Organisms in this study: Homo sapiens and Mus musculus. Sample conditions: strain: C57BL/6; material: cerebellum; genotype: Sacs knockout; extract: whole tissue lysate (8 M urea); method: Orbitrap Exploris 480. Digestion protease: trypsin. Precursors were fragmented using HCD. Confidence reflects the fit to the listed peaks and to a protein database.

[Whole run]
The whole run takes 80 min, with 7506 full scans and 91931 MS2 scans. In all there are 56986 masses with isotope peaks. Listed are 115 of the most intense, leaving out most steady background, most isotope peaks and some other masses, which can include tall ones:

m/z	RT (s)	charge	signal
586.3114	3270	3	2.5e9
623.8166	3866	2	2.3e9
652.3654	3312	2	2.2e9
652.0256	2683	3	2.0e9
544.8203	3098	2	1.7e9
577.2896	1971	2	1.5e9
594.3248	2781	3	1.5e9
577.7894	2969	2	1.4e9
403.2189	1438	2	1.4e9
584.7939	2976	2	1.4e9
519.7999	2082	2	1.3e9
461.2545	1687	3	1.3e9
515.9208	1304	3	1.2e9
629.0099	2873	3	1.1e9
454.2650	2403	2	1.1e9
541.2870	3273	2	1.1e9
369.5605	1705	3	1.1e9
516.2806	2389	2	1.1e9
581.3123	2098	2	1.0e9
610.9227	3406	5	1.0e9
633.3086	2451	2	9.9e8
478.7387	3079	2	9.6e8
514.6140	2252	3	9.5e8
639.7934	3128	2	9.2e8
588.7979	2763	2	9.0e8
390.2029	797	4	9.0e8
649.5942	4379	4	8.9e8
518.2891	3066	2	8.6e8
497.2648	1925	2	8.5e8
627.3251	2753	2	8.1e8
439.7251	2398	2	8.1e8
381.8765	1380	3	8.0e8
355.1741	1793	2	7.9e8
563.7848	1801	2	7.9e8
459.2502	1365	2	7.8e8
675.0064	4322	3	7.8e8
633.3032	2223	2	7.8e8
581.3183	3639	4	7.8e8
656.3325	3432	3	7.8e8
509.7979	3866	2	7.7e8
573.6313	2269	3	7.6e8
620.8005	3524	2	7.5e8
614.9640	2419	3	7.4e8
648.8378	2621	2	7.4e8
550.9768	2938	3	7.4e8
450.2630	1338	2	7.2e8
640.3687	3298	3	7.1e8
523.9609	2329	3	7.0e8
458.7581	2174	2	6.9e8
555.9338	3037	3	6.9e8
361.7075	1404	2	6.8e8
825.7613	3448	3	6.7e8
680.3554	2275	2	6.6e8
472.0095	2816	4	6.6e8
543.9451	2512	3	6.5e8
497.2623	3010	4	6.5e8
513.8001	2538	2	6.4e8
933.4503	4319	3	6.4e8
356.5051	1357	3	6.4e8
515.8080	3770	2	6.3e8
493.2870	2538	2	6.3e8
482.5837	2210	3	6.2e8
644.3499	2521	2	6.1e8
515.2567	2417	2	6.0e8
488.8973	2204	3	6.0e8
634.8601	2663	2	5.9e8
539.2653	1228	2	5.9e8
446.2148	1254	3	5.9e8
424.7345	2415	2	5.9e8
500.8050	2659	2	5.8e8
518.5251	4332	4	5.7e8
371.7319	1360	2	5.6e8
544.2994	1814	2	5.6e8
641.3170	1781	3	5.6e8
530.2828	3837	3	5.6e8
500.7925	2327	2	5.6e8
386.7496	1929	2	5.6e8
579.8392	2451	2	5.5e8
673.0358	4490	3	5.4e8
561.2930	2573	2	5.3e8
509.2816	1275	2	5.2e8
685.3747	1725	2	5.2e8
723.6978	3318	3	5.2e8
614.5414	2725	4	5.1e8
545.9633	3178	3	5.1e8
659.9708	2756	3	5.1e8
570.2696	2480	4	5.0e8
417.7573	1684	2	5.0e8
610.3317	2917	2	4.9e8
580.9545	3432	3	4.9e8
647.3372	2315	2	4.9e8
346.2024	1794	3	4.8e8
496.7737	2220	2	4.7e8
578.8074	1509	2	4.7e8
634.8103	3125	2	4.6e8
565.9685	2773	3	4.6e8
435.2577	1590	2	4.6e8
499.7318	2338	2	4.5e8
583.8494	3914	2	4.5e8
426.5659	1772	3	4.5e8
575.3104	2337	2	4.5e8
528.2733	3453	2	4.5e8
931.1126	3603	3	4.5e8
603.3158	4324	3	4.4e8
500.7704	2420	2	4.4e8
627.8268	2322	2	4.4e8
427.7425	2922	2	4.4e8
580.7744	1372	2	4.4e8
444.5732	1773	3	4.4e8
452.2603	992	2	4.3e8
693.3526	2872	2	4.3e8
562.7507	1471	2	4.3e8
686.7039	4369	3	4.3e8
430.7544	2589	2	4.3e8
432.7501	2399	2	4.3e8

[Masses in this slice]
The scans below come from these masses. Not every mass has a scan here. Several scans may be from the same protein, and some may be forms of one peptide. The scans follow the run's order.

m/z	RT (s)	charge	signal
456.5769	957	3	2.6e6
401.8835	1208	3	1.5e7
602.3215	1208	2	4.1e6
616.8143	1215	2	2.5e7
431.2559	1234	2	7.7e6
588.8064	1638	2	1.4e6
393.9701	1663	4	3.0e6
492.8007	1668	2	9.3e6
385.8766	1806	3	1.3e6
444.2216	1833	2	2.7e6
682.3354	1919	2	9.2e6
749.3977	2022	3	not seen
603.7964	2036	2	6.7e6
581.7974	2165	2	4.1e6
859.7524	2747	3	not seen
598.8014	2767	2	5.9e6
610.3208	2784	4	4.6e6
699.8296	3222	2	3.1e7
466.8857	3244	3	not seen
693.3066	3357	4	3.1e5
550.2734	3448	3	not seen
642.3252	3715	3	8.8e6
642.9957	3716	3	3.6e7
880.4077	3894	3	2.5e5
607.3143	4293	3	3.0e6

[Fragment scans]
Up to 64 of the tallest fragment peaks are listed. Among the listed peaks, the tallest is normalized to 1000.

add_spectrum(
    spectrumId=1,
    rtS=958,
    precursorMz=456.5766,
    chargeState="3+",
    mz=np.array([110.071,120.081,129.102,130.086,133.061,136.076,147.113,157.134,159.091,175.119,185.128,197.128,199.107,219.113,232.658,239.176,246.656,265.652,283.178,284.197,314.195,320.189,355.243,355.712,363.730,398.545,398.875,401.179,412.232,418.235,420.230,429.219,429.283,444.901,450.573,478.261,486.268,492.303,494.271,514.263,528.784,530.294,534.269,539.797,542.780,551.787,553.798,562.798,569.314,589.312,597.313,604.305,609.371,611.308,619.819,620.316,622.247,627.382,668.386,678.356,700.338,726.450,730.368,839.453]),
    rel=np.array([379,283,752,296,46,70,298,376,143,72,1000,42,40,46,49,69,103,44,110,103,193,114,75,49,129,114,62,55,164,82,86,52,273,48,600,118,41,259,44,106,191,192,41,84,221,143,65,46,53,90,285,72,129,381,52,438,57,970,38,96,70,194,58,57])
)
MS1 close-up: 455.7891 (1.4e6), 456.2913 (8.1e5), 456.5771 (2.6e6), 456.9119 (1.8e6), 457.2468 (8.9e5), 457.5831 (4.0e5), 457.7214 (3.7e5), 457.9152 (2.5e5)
Interpretation: DRELWVREHK
Confidence: confident
Labelled peaks: 110.07 is immonium H; 129.10 is y1-H2O; 130.09 is y1-NH3; 147.11 is y1; 159.09 is immonium W; 401.18 is b3; 418.24 is y9^3; 450.57 is precursor-H2O^3; 478.26 is b7^2; 486.27 is a4; 514.26 is b4; 534.27 is b8-NH3^2; 539.80 is y8-H2O^2; 542.78 is b8^2; 569.31 is y4; 611.31 is b9^2; 668.39 is y5; 700.34 is b5
Another precursor seems to contribute: ALVPTPGKK (2+), giving 185.13 is b2; 284.20 is b3; 429.28 is y4; 627.38 is y6; 726.45 is y7

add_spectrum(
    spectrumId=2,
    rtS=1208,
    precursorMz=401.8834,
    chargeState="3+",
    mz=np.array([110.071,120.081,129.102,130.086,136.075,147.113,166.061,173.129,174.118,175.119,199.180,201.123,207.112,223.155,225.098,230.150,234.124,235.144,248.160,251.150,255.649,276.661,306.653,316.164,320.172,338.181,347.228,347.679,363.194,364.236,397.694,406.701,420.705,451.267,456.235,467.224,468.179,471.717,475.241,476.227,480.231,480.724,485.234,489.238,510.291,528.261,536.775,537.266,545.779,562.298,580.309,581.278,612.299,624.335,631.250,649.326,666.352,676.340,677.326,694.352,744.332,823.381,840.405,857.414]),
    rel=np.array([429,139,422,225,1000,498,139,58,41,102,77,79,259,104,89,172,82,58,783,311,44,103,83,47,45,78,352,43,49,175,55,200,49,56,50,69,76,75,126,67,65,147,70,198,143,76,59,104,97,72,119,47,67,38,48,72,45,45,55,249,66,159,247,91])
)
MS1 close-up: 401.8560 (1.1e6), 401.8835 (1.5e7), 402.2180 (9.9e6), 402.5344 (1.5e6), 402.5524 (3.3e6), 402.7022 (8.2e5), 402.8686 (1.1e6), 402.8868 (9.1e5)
Interpretation: LLHSENYVTK
Confidence: confident
Labelled peaks: 110.07 is immonium H; 129.10 is y1-H2O; 130.09 is y1-NH3; 136.08 is immonium Y; 147.11 is y1; 173.13 is VT-CO internal; 174.12 is y3^2; 199.18 is a2; 201.12 is VT internal; 223.16 is LH-CO internal; 225.10 is HS internal; 230.15 is y2-H2O; 248.16 is y2; 251.15 is LH internal; 255.65 is y4^2; 320.17 is LHS-H2O internal; 338.18 is LHS internal; 347.23 is y3; 347.68 is b6^2; 364.24 is b3; 420.71 is y7^2; 451.27 is b4; 467.22 is LHSE internal; 468.18 is HSEN internal; 480.23 is y8-H2O^2; 480.72 is y8-NH3^2; 489.24 is y8^2; 510.29 is y4; 536.78 is y9-H2O^2; 537.27 is y9-NH3^2; 545.78 is y9^2; 562.30 is b5-H2O; 580.31 is b5; 624.34 is y5; 666.35 is a6; 676.34 is b6-H2O; 677.33 is b6-NH3; 694.35 is b6; 823.38 is y7-NH3; 840.41 is y7; 857.41 is b7

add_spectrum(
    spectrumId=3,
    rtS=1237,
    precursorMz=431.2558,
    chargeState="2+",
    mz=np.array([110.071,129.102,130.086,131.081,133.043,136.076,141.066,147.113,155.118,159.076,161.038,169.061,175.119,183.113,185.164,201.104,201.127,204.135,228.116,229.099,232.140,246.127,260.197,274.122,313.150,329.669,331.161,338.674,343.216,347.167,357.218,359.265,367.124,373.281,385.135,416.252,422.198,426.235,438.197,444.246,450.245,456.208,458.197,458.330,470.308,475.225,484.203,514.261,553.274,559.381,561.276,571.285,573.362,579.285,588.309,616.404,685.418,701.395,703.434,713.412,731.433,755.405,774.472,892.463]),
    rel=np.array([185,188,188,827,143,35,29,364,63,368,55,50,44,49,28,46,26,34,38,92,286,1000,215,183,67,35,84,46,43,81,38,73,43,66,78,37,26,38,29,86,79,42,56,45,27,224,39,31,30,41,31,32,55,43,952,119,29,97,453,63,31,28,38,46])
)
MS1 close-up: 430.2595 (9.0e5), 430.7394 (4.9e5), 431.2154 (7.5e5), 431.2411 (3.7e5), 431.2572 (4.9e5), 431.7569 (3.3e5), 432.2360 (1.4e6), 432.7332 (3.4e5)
Interpretation: SASGSVILK
Confidence: confident
Labelled peaks: 129.10 is y1-H2O; 130.09 is y1-NH3; 131.08 is a2; 141.07 is b2-H2O; 147.11 is y1; 159.08 is b2; 260.20 is y2; 331.16 is SGSV internal; 343.22 is y7-H2O^2; 373.28 is y3; 559.38 is y5; 616.40 is y6; 685.42 is y7-H2O; 703.43 is y7; 774.47 is y8

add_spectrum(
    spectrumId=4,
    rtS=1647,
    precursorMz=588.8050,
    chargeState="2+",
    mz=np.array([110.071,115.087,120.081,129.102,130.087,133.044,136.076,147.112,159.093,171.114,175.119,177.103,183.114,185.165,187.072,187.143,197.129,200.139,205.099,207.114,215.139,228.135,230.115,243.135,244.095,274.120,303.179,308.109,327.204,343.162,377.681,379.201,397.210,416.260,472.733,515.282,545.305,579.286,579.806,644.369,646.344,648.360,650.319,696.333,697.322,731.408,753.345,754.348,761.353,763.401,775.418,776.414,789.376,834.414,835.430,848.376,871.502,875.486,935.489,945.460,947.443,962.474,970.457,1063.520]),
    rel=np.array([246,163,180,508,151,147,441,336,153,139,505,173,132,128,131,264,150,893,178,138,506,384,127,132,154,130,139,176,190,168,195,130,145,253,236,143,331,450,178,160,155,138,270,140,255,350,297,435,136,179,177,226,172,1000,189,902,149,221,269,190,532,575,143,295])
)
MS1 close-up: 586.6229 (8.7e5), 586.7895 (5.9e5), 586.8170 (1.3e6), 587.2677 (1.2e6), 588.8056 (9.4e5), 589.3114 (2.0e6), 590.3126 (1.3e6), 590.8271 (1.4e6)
Interpretation: ITQCSVEIQR
Confidence: confident
Labelled peaks: 175.12 is y1; 187.14 is a2; 197.13 is b2-H2O; 215.14 is b2; 303.18 is y2; 416.26 is y3; 472.73 is y8-H2O^2; 545.31 is y4; 579.81 is precursor-H2O^2; 644.37 is y5; 731.41 is y6; 761.35 is b7; 834.41 is y7; 962.47 is y8; 1063.52 is y9

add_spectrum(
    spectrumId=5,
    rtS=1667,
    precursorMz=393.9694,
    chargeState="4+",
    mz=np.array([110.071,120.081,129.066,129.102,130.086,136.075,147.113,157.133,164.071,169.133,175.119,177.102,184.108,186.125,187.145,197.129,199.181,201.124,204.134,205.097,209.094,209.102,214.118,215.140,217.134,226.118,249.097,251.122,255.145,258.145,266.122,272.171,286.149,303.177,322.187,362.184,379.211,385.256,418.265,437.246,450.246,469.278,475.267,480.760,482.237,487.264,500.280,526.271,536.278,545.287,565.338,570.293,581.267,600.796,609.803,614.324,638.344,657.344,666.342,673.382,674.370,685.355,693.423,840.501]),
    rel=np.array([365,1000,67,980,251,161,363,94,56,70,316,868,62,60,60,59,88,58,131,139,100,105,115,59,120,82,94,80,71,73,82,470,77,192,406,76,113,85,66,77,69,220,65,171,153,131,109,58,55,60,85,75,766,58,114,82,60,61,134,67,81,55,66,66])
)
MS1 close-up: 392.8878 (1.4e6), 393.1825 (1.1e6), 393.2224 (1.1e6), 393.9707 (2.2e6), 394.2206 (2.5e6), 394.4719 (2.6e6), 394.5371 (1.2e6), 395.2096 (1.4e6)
Interpretation: LKLEESLREQAEK
Confidence: confident
Labelled peaks: 129.10 is y1-H2O; 130.09 is y1-NH3; 147.11 is y1; 169.13 is b3-H2O^2; 258.15 is y2-H2O; 437.25 is y7^2; 480.76 is y8^2; 487.26 is y12^3; 536.28 is y9-H2O^2; 545.29 is y9^2; 600.80 is y10-H2O^2; 609.80 is y10^2; 657.34 is y11-H2O^2; 666.34 is y11^2

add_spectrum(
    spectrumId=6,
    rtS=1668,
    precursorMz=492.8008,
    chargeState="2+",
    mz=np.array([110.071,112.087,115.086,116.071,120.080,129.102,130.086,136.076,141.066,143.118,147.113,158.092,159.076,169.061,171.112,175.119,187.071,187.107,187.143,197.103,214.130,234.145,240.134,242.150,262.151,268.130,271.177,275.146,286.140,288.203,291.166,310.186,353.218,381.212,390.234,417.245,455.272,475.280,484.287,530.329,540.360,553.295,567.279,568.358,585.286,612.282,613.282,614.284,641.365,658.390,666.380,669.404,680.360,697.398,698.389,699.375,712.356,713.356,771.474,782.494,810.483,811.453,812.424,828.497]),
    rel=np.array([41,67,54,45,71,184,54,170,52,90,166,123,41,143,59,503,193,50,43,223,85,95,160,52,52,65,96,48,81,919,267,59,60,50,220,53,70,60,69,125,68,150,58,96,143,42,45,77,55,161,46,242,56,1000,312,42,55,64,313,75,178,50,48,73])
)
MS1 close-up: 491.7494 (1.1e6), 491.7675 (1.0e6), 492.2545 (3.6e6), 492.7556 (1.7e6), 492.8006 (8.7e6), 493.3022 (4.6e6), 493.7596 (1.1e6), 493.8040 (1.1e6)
Interpretation: GRLQLEIR
Confidence: confident
Labelled peaks: 112.09 is immonium R-NH3; 158.09 is y1-NH3; 175.12 is y1; 197.10 is b2-NH3; 214.13 is b2; 242.15 is LQ internal; 271.18 is y2-NH3; 288.20 is y2; 310.19 is b3-NH3; 417.25 is y3; 455.27 is b4; 484.29 is precursor-NH3^2; 530.33 is y4; 540.36 is a5; 568.36 is b5; 641.37 is y5-NH3; 658.39 is y5; 669.40 is a6; 697.40 is b6; 771.47 is y6; 810.48 is b7

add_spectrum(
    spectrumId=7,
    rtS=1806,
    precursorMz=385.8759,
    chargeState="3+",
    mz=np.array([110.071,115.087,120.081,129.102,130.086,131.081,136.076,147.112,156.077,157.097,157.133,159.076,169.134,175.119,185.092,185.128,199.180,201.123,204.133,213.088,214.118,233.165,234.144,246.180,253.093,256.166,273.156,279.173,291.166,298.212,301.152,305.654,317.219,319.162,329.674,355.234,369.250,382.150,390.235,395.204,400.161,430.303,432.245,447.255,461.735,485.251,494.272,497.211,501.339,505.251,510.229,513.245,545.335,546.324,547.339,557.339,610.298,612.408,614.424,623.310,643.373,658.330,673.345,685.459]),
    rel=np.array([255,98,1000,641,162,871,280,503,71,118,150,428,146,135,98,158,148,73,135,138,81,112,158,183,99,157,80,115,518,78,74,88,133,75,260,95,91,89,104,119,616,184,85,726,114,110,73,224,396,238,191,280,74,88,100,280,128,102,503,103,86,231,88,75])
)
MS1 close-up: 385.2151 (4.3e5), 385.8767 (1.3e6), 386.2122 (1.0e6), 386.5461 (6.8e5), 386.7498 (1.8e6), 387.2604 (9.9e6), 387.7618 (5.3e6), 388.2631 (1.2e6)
Interpretation: FDHIPVGVGSK
Confidence: confident
Labelled peaks: 110.07 is immonium H; 120.08 is immonium F; 129.10 is y1-H2O; 130.09 is y1-NH3; 147.11 is y1; 214.12 is GVG internal; 234.14 is y2; 256.17 is VGV internal; 273.16 is y3-H2O; 291.17 is y3; 301.15 is GVGS internal; 305.65 is b5^2; 382.15 is b3-H2O; 390.24 is y4; 400.16 is b3; 447.26 is y5; 485.25 is a4; 513.25 is b4; 546.32 is y6; 610.30 is b5; 643.37 is y7

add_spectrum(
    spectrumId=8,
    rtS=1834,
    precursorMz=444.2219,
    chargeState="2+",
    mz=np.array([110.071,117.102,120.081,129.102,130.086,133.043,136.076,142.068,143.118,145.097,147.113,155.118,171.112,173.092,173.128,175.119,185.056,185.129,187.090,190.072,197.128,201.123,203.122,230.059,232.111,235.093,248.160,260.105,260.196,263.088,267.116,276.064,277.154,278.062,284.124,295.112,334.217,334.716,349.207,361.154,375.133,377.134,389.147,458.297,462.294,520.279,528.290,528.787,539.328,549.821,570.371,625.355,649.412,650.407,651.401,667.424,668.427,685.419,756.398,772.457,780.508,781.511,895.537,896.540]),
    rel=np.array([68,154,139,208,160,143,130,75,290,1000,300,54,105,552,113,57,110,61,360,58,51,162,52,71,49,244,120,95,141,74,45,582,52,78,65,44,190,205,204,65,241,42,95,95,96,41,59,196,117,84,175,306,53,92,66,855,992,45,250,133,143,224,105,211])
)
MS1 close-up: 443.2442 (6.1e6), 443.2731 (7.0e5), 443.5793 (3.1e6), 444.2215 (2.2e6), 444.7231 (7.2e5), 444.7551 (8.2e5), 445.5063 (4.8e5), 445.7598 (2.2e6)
Interpretation: MMYLTTK
Confidence: confident
Labelled peaks: 129.10 is y1-H2O; 130.09 is y1-NH3; 136.08 is immonium Y; 147.11 is y1; 235.09 is a2; 248.16 is y2; 263.09 is b2; 349.21 is y3; 462.29 is y4; 625.36 is y5; 756.40 is y6
Another precursor seems to contribute: TAVC(cam)DIPPRGLK (3+), giving 173.09 is b2; 260.20 is y2; 570.37 is y5; 667.42 is y6; 780.51 is y7; 895.54 is y8

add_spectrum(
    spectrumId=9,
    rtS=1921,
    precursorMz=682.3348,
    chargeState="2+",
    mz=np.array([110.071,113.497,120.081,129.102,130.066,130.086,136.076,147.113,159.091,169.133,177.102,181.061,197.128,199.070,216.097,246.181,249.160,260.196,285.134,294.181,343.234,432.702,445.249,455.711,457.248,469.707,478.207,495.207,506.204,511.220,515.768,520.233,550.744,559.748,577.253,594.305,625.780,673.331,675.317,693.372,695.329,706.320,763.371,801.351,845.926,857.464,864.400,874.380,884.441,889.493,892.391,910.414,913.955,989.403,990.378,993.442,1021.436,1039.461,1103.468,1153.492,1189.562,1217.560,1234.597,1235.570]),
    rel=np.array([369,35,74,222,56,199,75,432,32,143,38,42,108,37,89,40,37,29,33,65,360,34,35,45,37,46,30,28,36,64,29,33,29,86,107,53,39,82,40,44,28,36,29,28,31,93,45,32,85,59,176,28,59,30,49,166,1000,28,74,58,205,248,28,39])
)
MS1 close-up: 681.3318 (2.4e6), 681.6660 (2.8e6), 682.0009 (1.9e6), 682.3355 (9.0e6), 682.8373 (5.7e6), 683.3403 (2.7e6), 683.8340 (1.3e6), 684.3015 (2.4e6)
Interpretation: GFERESWEPVK
Confidence: confident
Labelled peaks: 120.08 is immonium F; 129.10 is y1-H2O; 130.09 is y1-NH3; 147.11 is y1; 159.09 is immonium W; 169.13 is PV-CO internal; 177.10 is a2; 197.13 is PV internal; 246.18 is y2; 343.23 is y3; 511.22 is b8^2; 515.77 is y8^2; 550.74 is b9-H2O^2; 559.75 is b9^2; 673.33 is precursor-H2O^2; 706.32 is b6; 864.40 is a7; 874.38 is b7-H2O; 892.39 is b7; 993.44 is a8; 1021.44 is b8; 1189.56 is a10; 1217.56 is b10

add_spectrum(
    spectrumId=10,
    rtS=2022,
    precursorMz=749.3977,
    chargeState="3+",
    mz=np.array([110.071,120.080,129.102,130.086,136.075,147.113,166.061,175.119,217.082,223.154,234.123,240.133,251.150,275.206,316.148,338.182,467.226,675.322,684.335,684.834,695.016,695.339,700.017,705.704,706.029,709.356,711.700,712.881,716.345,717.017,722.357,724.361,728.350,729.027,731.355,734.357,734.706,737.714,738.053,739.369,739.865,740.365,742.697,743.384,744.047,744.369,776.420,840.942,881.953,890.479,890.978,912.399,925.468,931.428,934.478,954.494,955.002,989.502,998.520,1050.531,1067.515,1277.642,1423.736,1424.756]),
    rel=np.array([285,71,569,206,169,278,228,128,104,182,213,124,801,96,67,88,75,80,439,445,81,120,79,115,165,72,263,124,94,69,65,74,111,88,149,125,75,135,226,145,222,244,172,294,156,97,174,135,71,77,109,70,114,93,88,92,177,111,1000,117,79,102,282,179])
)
Interpretation: LHSEVEKPLMNFRENFKK
Confidence: probable
Labelled peaks: 110.07 is immonium H; 120.08 is immonium F; 129.10 is y1-H2O; 130.09 is y1-NH3; 147.11 is y1; 217.08 is SE internal; 223.15 is a2; 251.15 is b2; 275.21 is y2; 316.15 is SEV internal; 338.18 is b3; 467.23 is b4; 695.34 is b6; 711.70 is y17^3; 743.38 is precursor-H2O^3; 776.42 is y12^2; 840.94 is y13^2; 881.95 is y14-NH3^2; 890.48 is y14^2; 890.98 is y14^2 13C; 955.00 is y15^2; 989.50 is y16-H2O^2; 998.52 is y16^2; 1050.53 is b17^2; 1423.74 is y11

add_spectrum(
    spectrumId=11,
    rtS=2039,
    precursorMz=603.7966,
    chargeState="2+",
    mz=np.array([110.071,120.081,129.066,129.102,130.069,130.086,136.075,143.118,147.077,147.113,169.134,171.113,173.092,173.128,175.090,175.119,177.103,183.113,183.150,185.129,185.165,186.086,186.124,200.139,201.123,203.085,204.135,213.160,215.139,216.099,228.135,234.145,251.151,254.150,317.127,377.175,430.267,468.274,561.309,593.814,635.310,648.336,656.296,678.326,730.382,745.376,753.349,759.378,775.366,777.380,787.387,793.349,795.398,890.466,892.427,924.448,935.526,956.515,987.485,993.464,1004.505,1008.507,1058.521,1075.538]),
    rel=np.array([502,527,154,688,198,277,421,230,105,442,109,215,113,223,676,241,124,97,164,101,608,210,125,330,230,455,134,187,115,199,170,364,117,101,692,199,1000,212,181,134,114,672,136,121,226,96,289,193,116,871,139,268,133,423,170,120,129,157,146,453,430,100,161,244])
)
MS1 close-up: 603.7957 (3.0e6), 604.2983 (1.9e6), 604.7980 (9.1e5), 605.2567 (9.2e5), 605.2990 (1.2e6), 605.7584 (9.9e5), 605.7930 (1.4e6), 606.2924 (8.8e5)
Interpretation: MANLESMPVSK
Confidence: confident
Labelled peaks: 129.10 is y1-H2O; 130.09 is y1-NH3; 147.11 is y1; 175.09 is a2; 186.09 is AN internal; 200.14 is NL-CO internal; 203.09 is b2; 228.14 is NL internal; 234.15 is y2; 317.13 is b3; 430.27 is y4; 561.31 is y5; 648.34 is y6; 759.38 is y7-H2O; 777.38 is y7; 890.47 is y8; 987.49 is y9-NH3; 1004.51 is y9; 1058.52 is y10-NH3; 1075.54 is y10

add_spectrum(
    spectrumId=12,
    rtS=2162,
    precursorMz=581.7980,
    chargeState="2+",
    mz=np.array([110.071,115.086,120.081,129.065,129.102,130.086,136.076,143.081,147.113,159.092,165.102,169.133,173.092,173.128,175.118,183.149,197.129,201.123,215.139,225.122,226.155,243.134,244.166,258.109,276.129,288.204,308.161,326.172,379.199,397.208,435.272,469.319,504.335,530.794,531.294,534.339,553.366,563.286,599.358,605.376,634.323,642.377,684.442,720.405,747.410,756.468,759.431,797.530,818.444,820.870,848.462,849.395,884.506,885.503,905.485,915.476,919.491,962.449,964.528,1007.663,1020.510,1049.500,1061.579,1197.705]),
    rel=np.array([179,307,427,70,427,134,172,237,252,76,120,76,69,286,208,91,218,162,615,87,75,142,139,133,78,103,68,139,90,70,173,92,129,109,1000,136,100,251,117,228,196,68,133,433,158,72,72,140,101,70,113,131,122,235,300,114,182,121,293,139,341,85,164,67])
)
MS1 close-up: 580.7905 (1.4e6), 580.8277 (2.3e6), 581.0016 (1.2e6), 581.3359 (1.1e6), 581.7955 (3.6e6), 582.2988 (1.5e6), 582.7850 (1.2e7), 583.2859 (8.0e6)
Interpretation: AADGQDAVFLR
Confidence: confident
Labelled peaks: 115.09 is a2; 120.08 is immonium F; 143.08 is b2; 175.12 is y1; 258.11 is b3; 288.20 is y2; 435.27 is y3; 534.34 is y4; 605.38 is y5; 720.41 is y6; 848.46 is y7; 905.49 is y8; 1020.51 is y9

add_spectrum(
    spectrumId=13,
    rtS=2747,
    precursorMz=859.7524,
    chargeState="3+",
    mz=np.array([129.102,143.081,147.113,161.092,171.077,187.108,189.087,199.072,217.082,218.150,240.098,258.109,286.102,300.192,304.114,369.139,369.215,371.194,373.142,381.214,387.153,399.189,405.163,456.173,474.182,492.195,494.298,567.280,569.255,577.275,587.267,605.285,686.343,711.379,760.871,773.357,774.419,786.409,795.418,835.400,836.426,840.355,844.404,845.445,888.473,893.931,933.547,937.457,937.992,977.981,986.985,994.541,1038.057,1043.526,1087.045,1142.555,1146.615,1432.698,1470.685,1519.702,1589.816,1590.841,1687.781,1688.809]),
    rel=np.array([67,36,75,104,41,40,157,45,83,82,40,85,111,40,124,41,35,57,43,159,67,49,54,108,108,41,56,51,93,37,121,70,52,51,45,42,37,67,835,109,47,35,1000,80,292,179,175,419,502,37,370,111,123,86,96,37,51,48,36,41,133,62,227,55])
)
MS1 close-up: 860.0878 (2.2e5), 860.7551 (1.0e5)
Interpretation: TSSESIVSVPASSTSGS(ph)PSRVIYAK
Confidence: likely
Next best: TSSESIVSVPASSTS(ph)GSPSRVIYAK (unlikely)
Labelled peaks (first sequence): 129.10 is y1-H2O; 147.11 is y1; 161.09 is a2; 171.08 is b2-H2O; 187.11 is VS internal; 189.09 is b2; 199.07 is SE-H2O internal; 217.08 is SE internal; 218.15 is y2; 258.11 is b3-H2O; 286.10 is SSE-H2O internal; 300.19 is SIV internal; 304.11 is SSE internal; 381.21 is y3; 387.15 is b4-H2O; 405.16 is b4; 474.18 is b5-H2O; 492.20 is b5; 494.30 is y4; 587.27 is b6-H2O; 605.29 is b6; 686.34 is b7-H2O; 711.38 is y14-H3PO4^2; 773.36 is b8-H2O; 795.42 is y16-H3PO4^2; 835.40 is y16-H2O^2; 844.40 is y16^2; 888.47 is y18-H3PO4^2; 893.93 is y17^2; 933.55 is y8; 937.46 is y18^2; 937.99 is y19-H3PO4^2; 977.98 is y19-H2O^2; 986.99 is y19^2; 994.54 is y20-H3PO4^2; 1038.06 is y21-H3PO4^2; 1043.53 is y20^2; 1087.05 is y21^2; 1142.56 is y22-H2O^2; 1146.62 is y11-H3PO4; 1432.70 is y13; 1519.70 is y14; 1589.82 is y16-H3PO4; 1687.78 is y16

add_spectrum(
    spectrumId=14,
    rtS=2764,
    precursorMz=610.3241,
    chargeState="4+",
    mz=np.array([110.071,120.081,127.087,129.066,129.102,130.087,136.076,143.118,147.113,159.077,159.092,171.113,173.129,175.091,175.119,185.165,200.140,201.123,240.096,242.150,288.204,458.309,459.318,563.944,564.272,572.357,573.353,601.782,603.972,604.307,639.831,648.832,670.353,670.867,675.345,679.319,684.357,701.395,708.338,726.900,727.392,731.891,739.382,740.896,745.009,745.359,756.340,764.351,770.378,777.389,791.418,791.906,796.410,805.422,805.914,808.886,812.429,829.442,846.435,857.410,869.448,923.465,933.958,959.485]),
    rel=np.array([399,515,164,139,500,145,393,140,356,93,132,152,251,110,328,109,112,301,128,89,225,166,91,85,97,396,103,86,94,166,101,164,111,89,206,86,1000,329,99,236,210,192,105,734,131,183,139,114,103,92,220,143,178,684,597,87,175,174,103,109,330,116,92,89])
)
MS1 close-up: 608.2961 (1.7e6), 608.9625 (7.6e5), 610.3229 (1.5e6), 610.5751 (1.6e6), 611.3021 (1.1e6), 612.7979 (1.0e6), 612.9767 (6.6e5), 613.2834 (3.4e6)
Interpretation: EQIRDLAERNAALEQENGLLR
Confidence: probable
Labelled peaks: 143.12 is GL-CO internal; 171.11 is GL internal; 175.12 is y1; 240.10 is b2-H2O; 242.15 is QI internal; 288.20 is y2; 458.31 is y4; 572.36 is y5; 604.31 is b10-H2O^2; 639.83 is b11-H2O^2; 648.83 is b11^2; 675.35 is b12-H2O^2; 684.36 is b12^2; 701.40 is y6; 731.89 is b13-H2O^2; 740.90 is b13^2; 796.41 is b14-H2O^2; 805.42 is b14^2; 812.43 is y7-NH3; 829.44 is y7; 869.45 is b15^2; 933.96 is b16^2

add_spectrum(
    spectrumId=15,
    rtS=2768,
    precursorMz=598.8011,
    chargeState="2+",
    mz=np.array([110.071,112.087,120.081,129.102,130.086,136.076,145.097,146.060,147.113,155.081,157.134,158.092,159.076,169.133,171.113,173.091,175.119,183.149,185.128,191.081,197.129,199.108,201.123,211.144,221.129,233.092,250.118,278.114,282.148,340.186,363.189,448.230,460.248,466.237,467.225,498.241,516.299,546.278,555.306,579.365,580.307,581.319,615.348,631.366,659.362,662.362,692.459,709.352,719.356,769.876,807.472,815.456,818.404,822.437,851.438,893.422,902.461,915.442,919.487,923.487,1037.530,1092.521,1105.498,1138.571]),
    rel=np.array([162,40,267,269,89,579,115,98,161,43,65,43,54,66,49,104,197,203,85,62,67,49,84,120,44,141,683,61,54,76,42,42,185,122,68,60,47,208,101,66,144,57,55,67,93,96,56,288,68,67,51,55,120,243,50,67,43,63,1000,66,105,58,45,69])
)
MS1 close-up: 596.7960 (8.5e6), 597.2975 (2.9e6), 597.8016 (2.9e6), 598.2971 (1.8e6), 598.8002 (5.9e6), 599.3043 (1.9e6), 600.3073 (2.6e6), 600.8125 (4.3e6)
Interpretation: NYPLELYER
Confidence: confident
Labelled peaks: 112.09 is immonium R-NH3; 136.08 is immonium Y; 158.09 is y1-NH3; 175.12 is y1; 183.15 is PL-CO internal; 211.14 is PL internal; 250.12 is a2; 278.11 is b2; 282.15 is y4-NH3^2; 340.19 is PLE internal; 460.25 is y7^2; 467.23 is y3; 580.31 is y4; 709.35 is y5; 822.44 is y6; 902.46 is y7-NH3; 919.49 is y7

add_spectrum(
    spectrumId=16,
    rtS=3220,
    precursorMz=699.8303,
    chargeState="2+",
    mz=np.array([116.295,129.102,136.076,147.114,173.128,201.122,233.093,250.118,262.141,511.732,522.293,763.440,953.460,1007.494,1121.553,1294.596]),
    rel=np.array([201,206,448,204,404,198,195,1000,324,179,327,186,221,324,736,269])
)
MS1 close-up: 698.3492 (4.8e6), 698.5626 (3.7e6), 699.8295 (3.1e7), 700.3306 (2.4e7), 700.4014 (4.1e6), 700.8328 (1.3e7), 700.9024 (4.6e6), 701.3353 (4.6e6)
Interpretation: NYNDELQFLDK
Confidence: confident
Labelled peaks: 129.10 is y1-H2O; 136.08 is immonium Y; 147.11 is y1; 250.12 is a2; 262.14 is y2; 522.29 is y4; 763.44 is y6; 1007.49 is y8; 1121.55 is y9

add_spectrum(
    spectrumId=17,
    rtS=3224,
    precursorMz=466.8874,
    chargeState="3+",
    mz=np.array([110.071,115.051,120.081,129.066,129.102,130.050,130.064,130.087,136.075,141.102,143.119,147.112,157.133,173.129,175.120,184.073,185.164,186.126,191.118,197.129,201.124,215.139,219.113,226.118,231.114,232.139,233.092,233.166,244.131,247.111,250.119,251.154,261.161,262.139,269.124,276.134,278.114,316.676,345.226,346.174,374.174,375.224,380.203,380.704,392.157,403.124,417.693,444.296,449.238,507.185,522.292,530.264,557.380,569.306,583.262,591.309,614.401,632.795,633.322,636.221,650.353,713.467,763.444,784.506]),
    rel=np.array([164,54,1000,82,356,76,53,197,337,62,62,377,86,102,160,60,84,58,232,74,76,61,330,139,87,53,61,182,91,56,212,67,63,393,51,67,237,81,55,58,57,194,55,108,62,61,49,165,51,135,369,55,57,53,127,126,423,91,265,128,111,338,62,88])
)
Same neutral mass as scan 16, in a different charge state and at about the same time. The peaks in common include scan 16's y1, y2, y4 and y6.
Interpretation: NYNDELQFLDK
Confidence: confident
Labelled peaks: 120.08 is immonium F; 129.10 is y1-H2O; 130.09 is y1-NH3; 136.08 is immonium Y; 147.11 is y1; 233.17 is FL-CO internal; 244.13 is y2-H2O; 250.12 is a2; 261.16 is FL internal; 262.14 is y2; 276.13 is QF internal; 278.11 is b2; 316.68 is y5-H2O^2; 375.22 is y3; 392.16 is b3; 507.19 is b4; 522.29 is y4; 633.32 is y5-NH3; 636.22 is b5; 650.35 is y5; 763.44 is y6

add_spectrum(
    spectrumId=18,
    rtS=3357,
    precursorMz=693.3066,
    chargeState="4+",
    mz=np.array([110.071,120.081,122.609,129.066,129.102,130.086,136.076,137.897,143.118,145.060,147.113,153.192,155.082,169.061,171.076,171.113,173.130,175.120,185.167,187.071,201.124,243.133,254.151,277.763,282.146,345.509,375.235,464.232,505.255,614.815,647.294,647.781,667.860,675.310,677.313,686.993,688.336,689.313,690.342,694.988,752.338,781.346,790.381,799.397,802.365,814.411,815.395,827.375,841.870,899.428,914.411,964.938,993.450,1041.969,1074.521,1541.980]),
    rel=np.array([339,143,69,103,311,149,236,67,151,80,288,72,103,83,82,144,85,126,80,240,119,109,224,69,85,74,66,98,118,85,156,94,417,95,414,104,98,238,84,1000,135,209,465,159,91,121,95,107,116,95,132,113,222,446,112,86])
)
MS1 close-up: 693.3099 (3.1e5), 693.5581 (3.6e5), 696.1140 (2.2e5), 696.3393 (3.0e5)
Interpretation: EGIESGDPGTDDGRFYFHLGDAMQR
Confidence: confident
Labelled peaks: 110.07 is immonium H; 120.08 is immonium F; 136.08 is immonium Y; 143.12 is GI-CO internal; 145.06 is SG internal; 155.08 is PG internal; 169.06 is b2-H2O; 171.11 is GI internal; 175.12 is y1; 187.07 is b2; 243.13 is IE internal; 282.15 is b3-H2O; 464.23 is y8^2; 505.26 is y4; 677.31 is y6; 694.99 is y18^3; 752.34 is y20^3; 781.35 is y21^3; 790.38 is y7; 799.40 is y13^2; 914.41 is y15^2; 964.94 is y16^2; 993.45 is y17^2; 1041.97 is y18^2; 1074.52 is y9

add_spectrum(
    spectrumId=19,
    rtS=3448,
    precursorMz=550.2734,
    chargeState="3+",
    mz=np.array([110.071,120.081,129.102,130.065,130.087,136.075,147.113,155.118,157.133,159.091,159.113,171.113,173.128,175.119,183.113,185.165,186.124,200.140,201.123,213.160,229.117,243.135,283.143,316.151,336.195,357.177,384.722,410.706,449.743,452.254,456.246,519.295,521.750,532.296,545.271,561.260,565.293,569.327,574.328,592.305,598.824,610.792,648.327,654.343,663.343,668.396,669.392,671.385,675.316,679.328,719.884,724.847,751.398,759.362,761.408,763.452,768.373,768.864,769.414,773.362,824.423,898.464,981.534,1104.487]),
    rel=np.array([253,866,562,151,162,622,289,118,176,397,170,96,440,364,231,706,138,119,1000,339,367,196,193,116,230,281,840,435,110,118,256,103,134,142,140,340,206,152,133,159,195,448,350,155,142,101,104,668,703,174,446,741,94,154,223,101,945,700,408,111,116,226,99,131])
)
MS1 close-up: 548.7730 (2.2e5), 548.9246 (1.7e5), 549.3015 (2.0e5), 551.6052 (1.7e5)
Interpretation: LSVEVWDWDRTSR
Confidence: confident
Labelled peaks: 159.09 is immonium W; 173.13 is a2; 175.12 is y1; 183.11 is b2-H2O; 201.12 is b2; 316.15 is SVE internal; 410.71 is y6^2; 519.30 is y4; 561.26 is y8^2; 610.79 is y9^2; 675.32 is y10^2; 724.85 is y11^2; 759.36 is y12-H2O^2; 1104.49 is y8-NH3

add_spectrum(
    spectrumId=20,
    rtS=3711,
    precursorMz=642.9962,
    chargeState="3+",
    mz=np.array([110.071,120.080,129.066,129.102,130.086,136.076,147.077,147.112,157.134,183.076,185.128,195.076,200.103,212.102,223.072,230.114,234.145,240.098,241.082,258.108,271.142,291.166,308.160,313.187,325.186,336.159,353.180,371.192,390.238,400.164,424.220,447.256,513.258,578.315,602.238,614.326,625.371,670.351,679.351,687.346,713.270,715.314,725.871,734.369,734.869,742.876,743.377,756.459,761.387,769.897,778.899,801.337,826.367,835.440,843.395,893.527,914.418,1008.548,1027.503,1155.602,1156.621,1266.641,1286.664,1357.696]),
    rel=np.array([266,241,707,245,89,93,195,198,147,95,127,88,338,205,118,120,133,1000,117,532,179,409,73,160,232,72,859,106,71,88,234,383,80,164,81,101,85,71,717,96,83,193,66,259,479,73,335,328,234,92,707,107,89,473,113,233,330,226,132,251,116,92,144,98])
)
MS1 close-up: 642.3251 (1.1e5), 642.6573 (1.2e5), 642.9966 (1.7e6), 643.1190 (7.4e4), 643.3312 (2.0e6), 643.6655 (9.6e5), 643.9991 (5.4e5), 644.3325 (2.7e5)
Against scan 7, the neutral mass is about 771.36 Da heavier. Recurring here: scan 7's y1, y2, y3, y4 and y5.
Interpretation: EQLAQAMFDHIPVGVGSK
Confidence: confident
Labelled peaks: 110.07 is immonium H; 120.08 is immonium F; 129.10 is y1-H2O; 130.09 is y1-NH3; 147.11 is y1; 157.13 is LA-CO internal; 185.13 is LA internal; 200.10 is AQ internal; 230.11 is a2; 234.15 is y2; 240.10 is b2-H2O; 241.08 is b2-NH3; 258.11 is b2; 271.14 is AQA internal; 291.17 is y3; 313.19 is y7-H2O^2; 353.18 is b3-H2O; 371.19 is b3; 390.24 is y4; 400.16 is FDH internal; 424.22 is b4-H2O; 447.26 is y5; 578.32 is y11^2; 625.37 is y7-H2O; 670.35 is y13-H2O^2; 679.35 is y13^2; 734.37 is y14-H2O^2; 734.87 is y14-NH3^2; 743.38 is y14^2; 756.46 is y8; 769.90 is y15-H2O^2; 778.90 is y15^2; 835.44 is y16^2; 893.53 is y9; 1008.55 is y10; 1286.66 is y12; 1357.70 is y13

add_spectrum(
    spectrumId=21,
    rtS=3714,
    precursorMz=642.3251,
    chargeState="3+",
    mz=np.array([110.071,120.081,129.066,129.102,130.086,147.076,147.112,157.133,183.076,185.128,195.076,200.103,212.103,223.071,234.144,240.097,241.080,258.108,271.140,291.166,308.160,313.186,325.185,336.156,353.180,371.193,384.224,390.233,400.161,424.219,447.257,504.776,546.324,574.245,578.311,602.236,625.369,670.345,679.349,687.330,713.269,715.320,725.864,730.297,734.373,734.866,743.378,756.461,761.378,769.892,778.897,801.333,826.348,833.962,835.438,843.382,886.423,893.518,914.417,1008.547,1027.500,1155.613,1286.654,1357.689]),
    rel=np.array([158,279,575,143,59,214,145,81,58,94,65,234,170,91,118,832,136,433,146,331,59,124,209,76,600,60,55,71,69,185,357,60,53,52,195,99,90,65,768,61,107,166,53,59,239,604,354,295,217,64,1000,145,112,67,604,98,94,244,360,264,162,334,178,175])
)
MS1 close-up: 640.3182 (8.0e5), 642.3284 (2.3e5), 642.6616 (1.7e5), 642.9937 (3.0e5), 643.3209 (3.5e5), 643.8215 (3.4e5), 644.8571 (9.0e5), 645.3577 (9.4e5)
Interpretation: no reliable match

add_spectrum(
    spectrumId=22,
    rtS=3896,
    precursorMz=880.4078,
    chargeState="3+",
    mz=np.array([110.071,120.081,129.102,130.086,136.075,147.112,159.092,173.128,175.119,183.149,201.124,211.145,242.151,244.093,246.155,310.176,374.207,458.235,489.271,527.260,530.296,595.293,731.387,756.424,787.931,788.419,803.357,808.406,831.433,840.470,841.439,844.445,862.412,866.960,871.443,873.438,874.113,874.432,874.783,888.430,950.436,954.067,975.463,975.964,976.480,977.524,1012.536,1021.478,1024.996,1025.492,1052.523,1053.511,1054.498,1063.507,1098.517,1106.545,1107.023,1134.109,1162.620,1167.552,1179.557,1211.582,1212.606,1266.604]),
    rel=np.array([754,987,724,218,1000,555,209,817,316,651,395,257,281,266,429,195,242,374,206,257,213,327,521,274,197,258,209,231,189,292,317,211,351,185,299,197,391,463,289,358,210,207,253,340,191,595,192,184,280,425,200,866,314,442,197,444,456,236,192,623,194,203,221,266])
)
Interpretation: SIDQADFQGFTYVNPDFVHPDAR
Confidence: probable
Labelled peaks: 110.07 is immonium H; 120.08 is immonium F; 136.08 is immonium Y; 173.13 is a2; 175.12 is y1; 201.12 is b2; 246.16 is y2; 458.24 is y4; 527.26 is y9^2; 595.29 is y5; 841.44 is y7; 1053.51 is y9; 1098.52 is y19^2; 1167.55 is y10

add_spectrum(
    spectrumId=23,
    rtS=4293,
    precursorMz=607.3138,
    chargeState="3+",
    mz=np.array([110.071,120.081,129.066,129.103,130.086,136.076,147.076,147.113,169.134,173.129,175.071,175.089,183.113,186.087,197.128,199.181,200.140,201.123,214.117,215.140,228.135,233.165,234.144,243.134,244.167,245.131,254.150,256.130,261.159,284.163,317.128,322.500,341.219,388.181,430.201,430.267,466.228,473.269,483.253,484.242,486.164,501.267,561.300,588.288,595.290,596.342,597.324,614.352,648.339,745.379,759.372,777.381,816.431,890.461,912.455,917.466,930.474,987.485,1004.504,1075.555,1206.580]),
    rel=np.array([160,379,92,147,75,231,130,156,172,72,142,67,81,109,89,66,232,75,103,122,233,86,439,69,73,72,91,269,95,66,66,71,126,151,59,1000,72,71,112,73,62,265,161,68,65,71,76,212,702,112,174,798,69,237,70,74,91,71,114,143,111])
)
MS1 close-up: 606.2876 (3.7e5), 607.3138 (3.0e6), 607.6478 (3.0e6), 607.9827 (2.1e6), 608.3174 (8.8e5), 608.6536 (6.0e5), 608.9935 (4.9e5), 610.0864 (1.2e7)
Compared with scan 11, this peptide measures about 613.34 Da heavier. Shared peaks include scan 11's y2, y4, y5, y6, y7, y8, y9 and y10. Moved by the same mass: scan 11's b2 to 816.43 (b8 here), b3 to 930.47 (b9 here).
Interpretation: SSVNLLMANLESMPVSK
Confidence: confident
Labelled peaks: 129.10 is y1-H2O; 130.09 is y1-NH3; 147.08 is a2; 147.11 is y1; 169.13 is PV-CO internal; 175.07 is b2; 186.09 is AN internal; 197.13 is PV internal; 200.14 is NL-CO internal; 214.12 is VN internal; 215.14 is LE-CO internal; 228.14 is NL internal; 234.14 is y2; 243.13 is LE internal; 245.13 is LM internal; 256.13 is b3-H2O; 284.16 is PVS internal; 317.13 is MAN internal; 341.22 is NLL internal; 388.18 is b4; 430.27 is y4; 473.27 is a5; 483.25 is b5-H2O; 484.24 is b5-NH3; 501.27 is b5; 561.30 is y5; 595.29 is y11-NH3^2; 596.34 is b6-H2O; 597.32 is b6-NH3; 614.35 is b6; 648.34 is y6; 745.38 is b7; 759.37 is y7-H2O; 777.38 is y7; 816.43 is b8; 890.46 is y8; 912.46 is b9-H2O; 930.47 is b9; 987.49 is y9-NH3; 1004.50 is y9; 1075.56 is y10; 1206.58 is y11

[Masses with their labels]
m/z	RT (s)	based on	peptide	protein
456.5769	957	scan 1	DRELWVREHK	Gas7
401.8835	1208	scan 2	LLHSENYVTK	Cab39
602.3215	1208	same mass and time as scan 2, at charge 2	LLHSENYVTK	Cab39
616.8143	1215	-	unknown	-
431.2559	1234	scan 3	SASGSVILK	Mpp2
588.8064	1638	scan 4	ITQCSVEIQR	Stx7
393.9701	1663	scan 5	LKLEESLREQAEK	Kcnj10
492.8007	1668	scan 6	GRLQLEIR	Prkcg
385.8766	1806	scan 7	FDHIPVGVGSK	Rtcb
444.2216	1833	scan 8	MMYLTTK	Mpp2
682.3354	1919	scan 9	GFERESWEPVK	Cadps
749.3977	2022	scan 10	LHSEVEKPLMNFRENFKK	Gas7
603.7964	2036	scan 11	MANLESMPVSK	Cadps
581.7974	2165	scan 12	AADGQDAVFLR	Snta1
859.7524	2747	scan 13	TSSESIVSVPASSTSGS(ph)PSRVIYAK (site uncertain)	Ablim2
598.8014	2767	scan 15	NYPLELYER	Prkcg
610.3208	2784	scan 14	EQIRDLAERNAALEQENGLLR	Tsc22d4
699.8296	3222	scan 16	NYNDELQFLDK	Rtcb
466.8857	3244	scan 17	NYNDELQFLDK	Rtcb
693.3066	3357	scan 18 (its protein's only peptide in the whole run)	EGIESGDPGTDDGRFYFHLGDAMQR	Asph (rests on one peptide)
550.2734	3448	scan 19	LSVEVWDWDRTSR	Prkcg
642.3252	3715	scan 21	unknown	-
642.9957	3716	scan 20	EQLAQAMFDHIPVGVGSK	Rtcb
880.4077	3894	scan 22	SIDQADFQGFTYVNPDFVHPDAR	Prkcg
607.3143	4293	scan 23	SSVNLLMANLESMPVSK	Cadps

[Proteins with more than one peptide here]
- Scans 1 and 10: 2 peptides of Growth arrest-specific protein 7 (Gas7, Q60780). These scans cover residues 241-258 and 401-410 of its 421 residues.
- Scans 3 and 8: 2 peptides of MAGUK p55 subfamily member 2 (Mpp2, Q9WV34). These scans cover residues 206-214 and 321-327 of its 552 residues.
- Scans 6, 15, 19 and 22: 4 peptides of Protein kinase C gamma type (Prkcg, P63318). These scans cover residues 159-166, 240-252, 306-314 and 664-686 of its 697 residues.
- Scans 7, 16, 17 and 20: 3 peptides of RNA-splicing ligase RtcB homolog (Rtcb, Q99LF4). These scans cover residues 4-14 and 141-158 of its 505 residues.
- Scans 9, 11 and 23: 3 peptides of Calcium-dependent secretion activator 1 (Cadps, Q80TJ1). These scans cover residues 343-359 and 1001-1011 of its 1355 residues.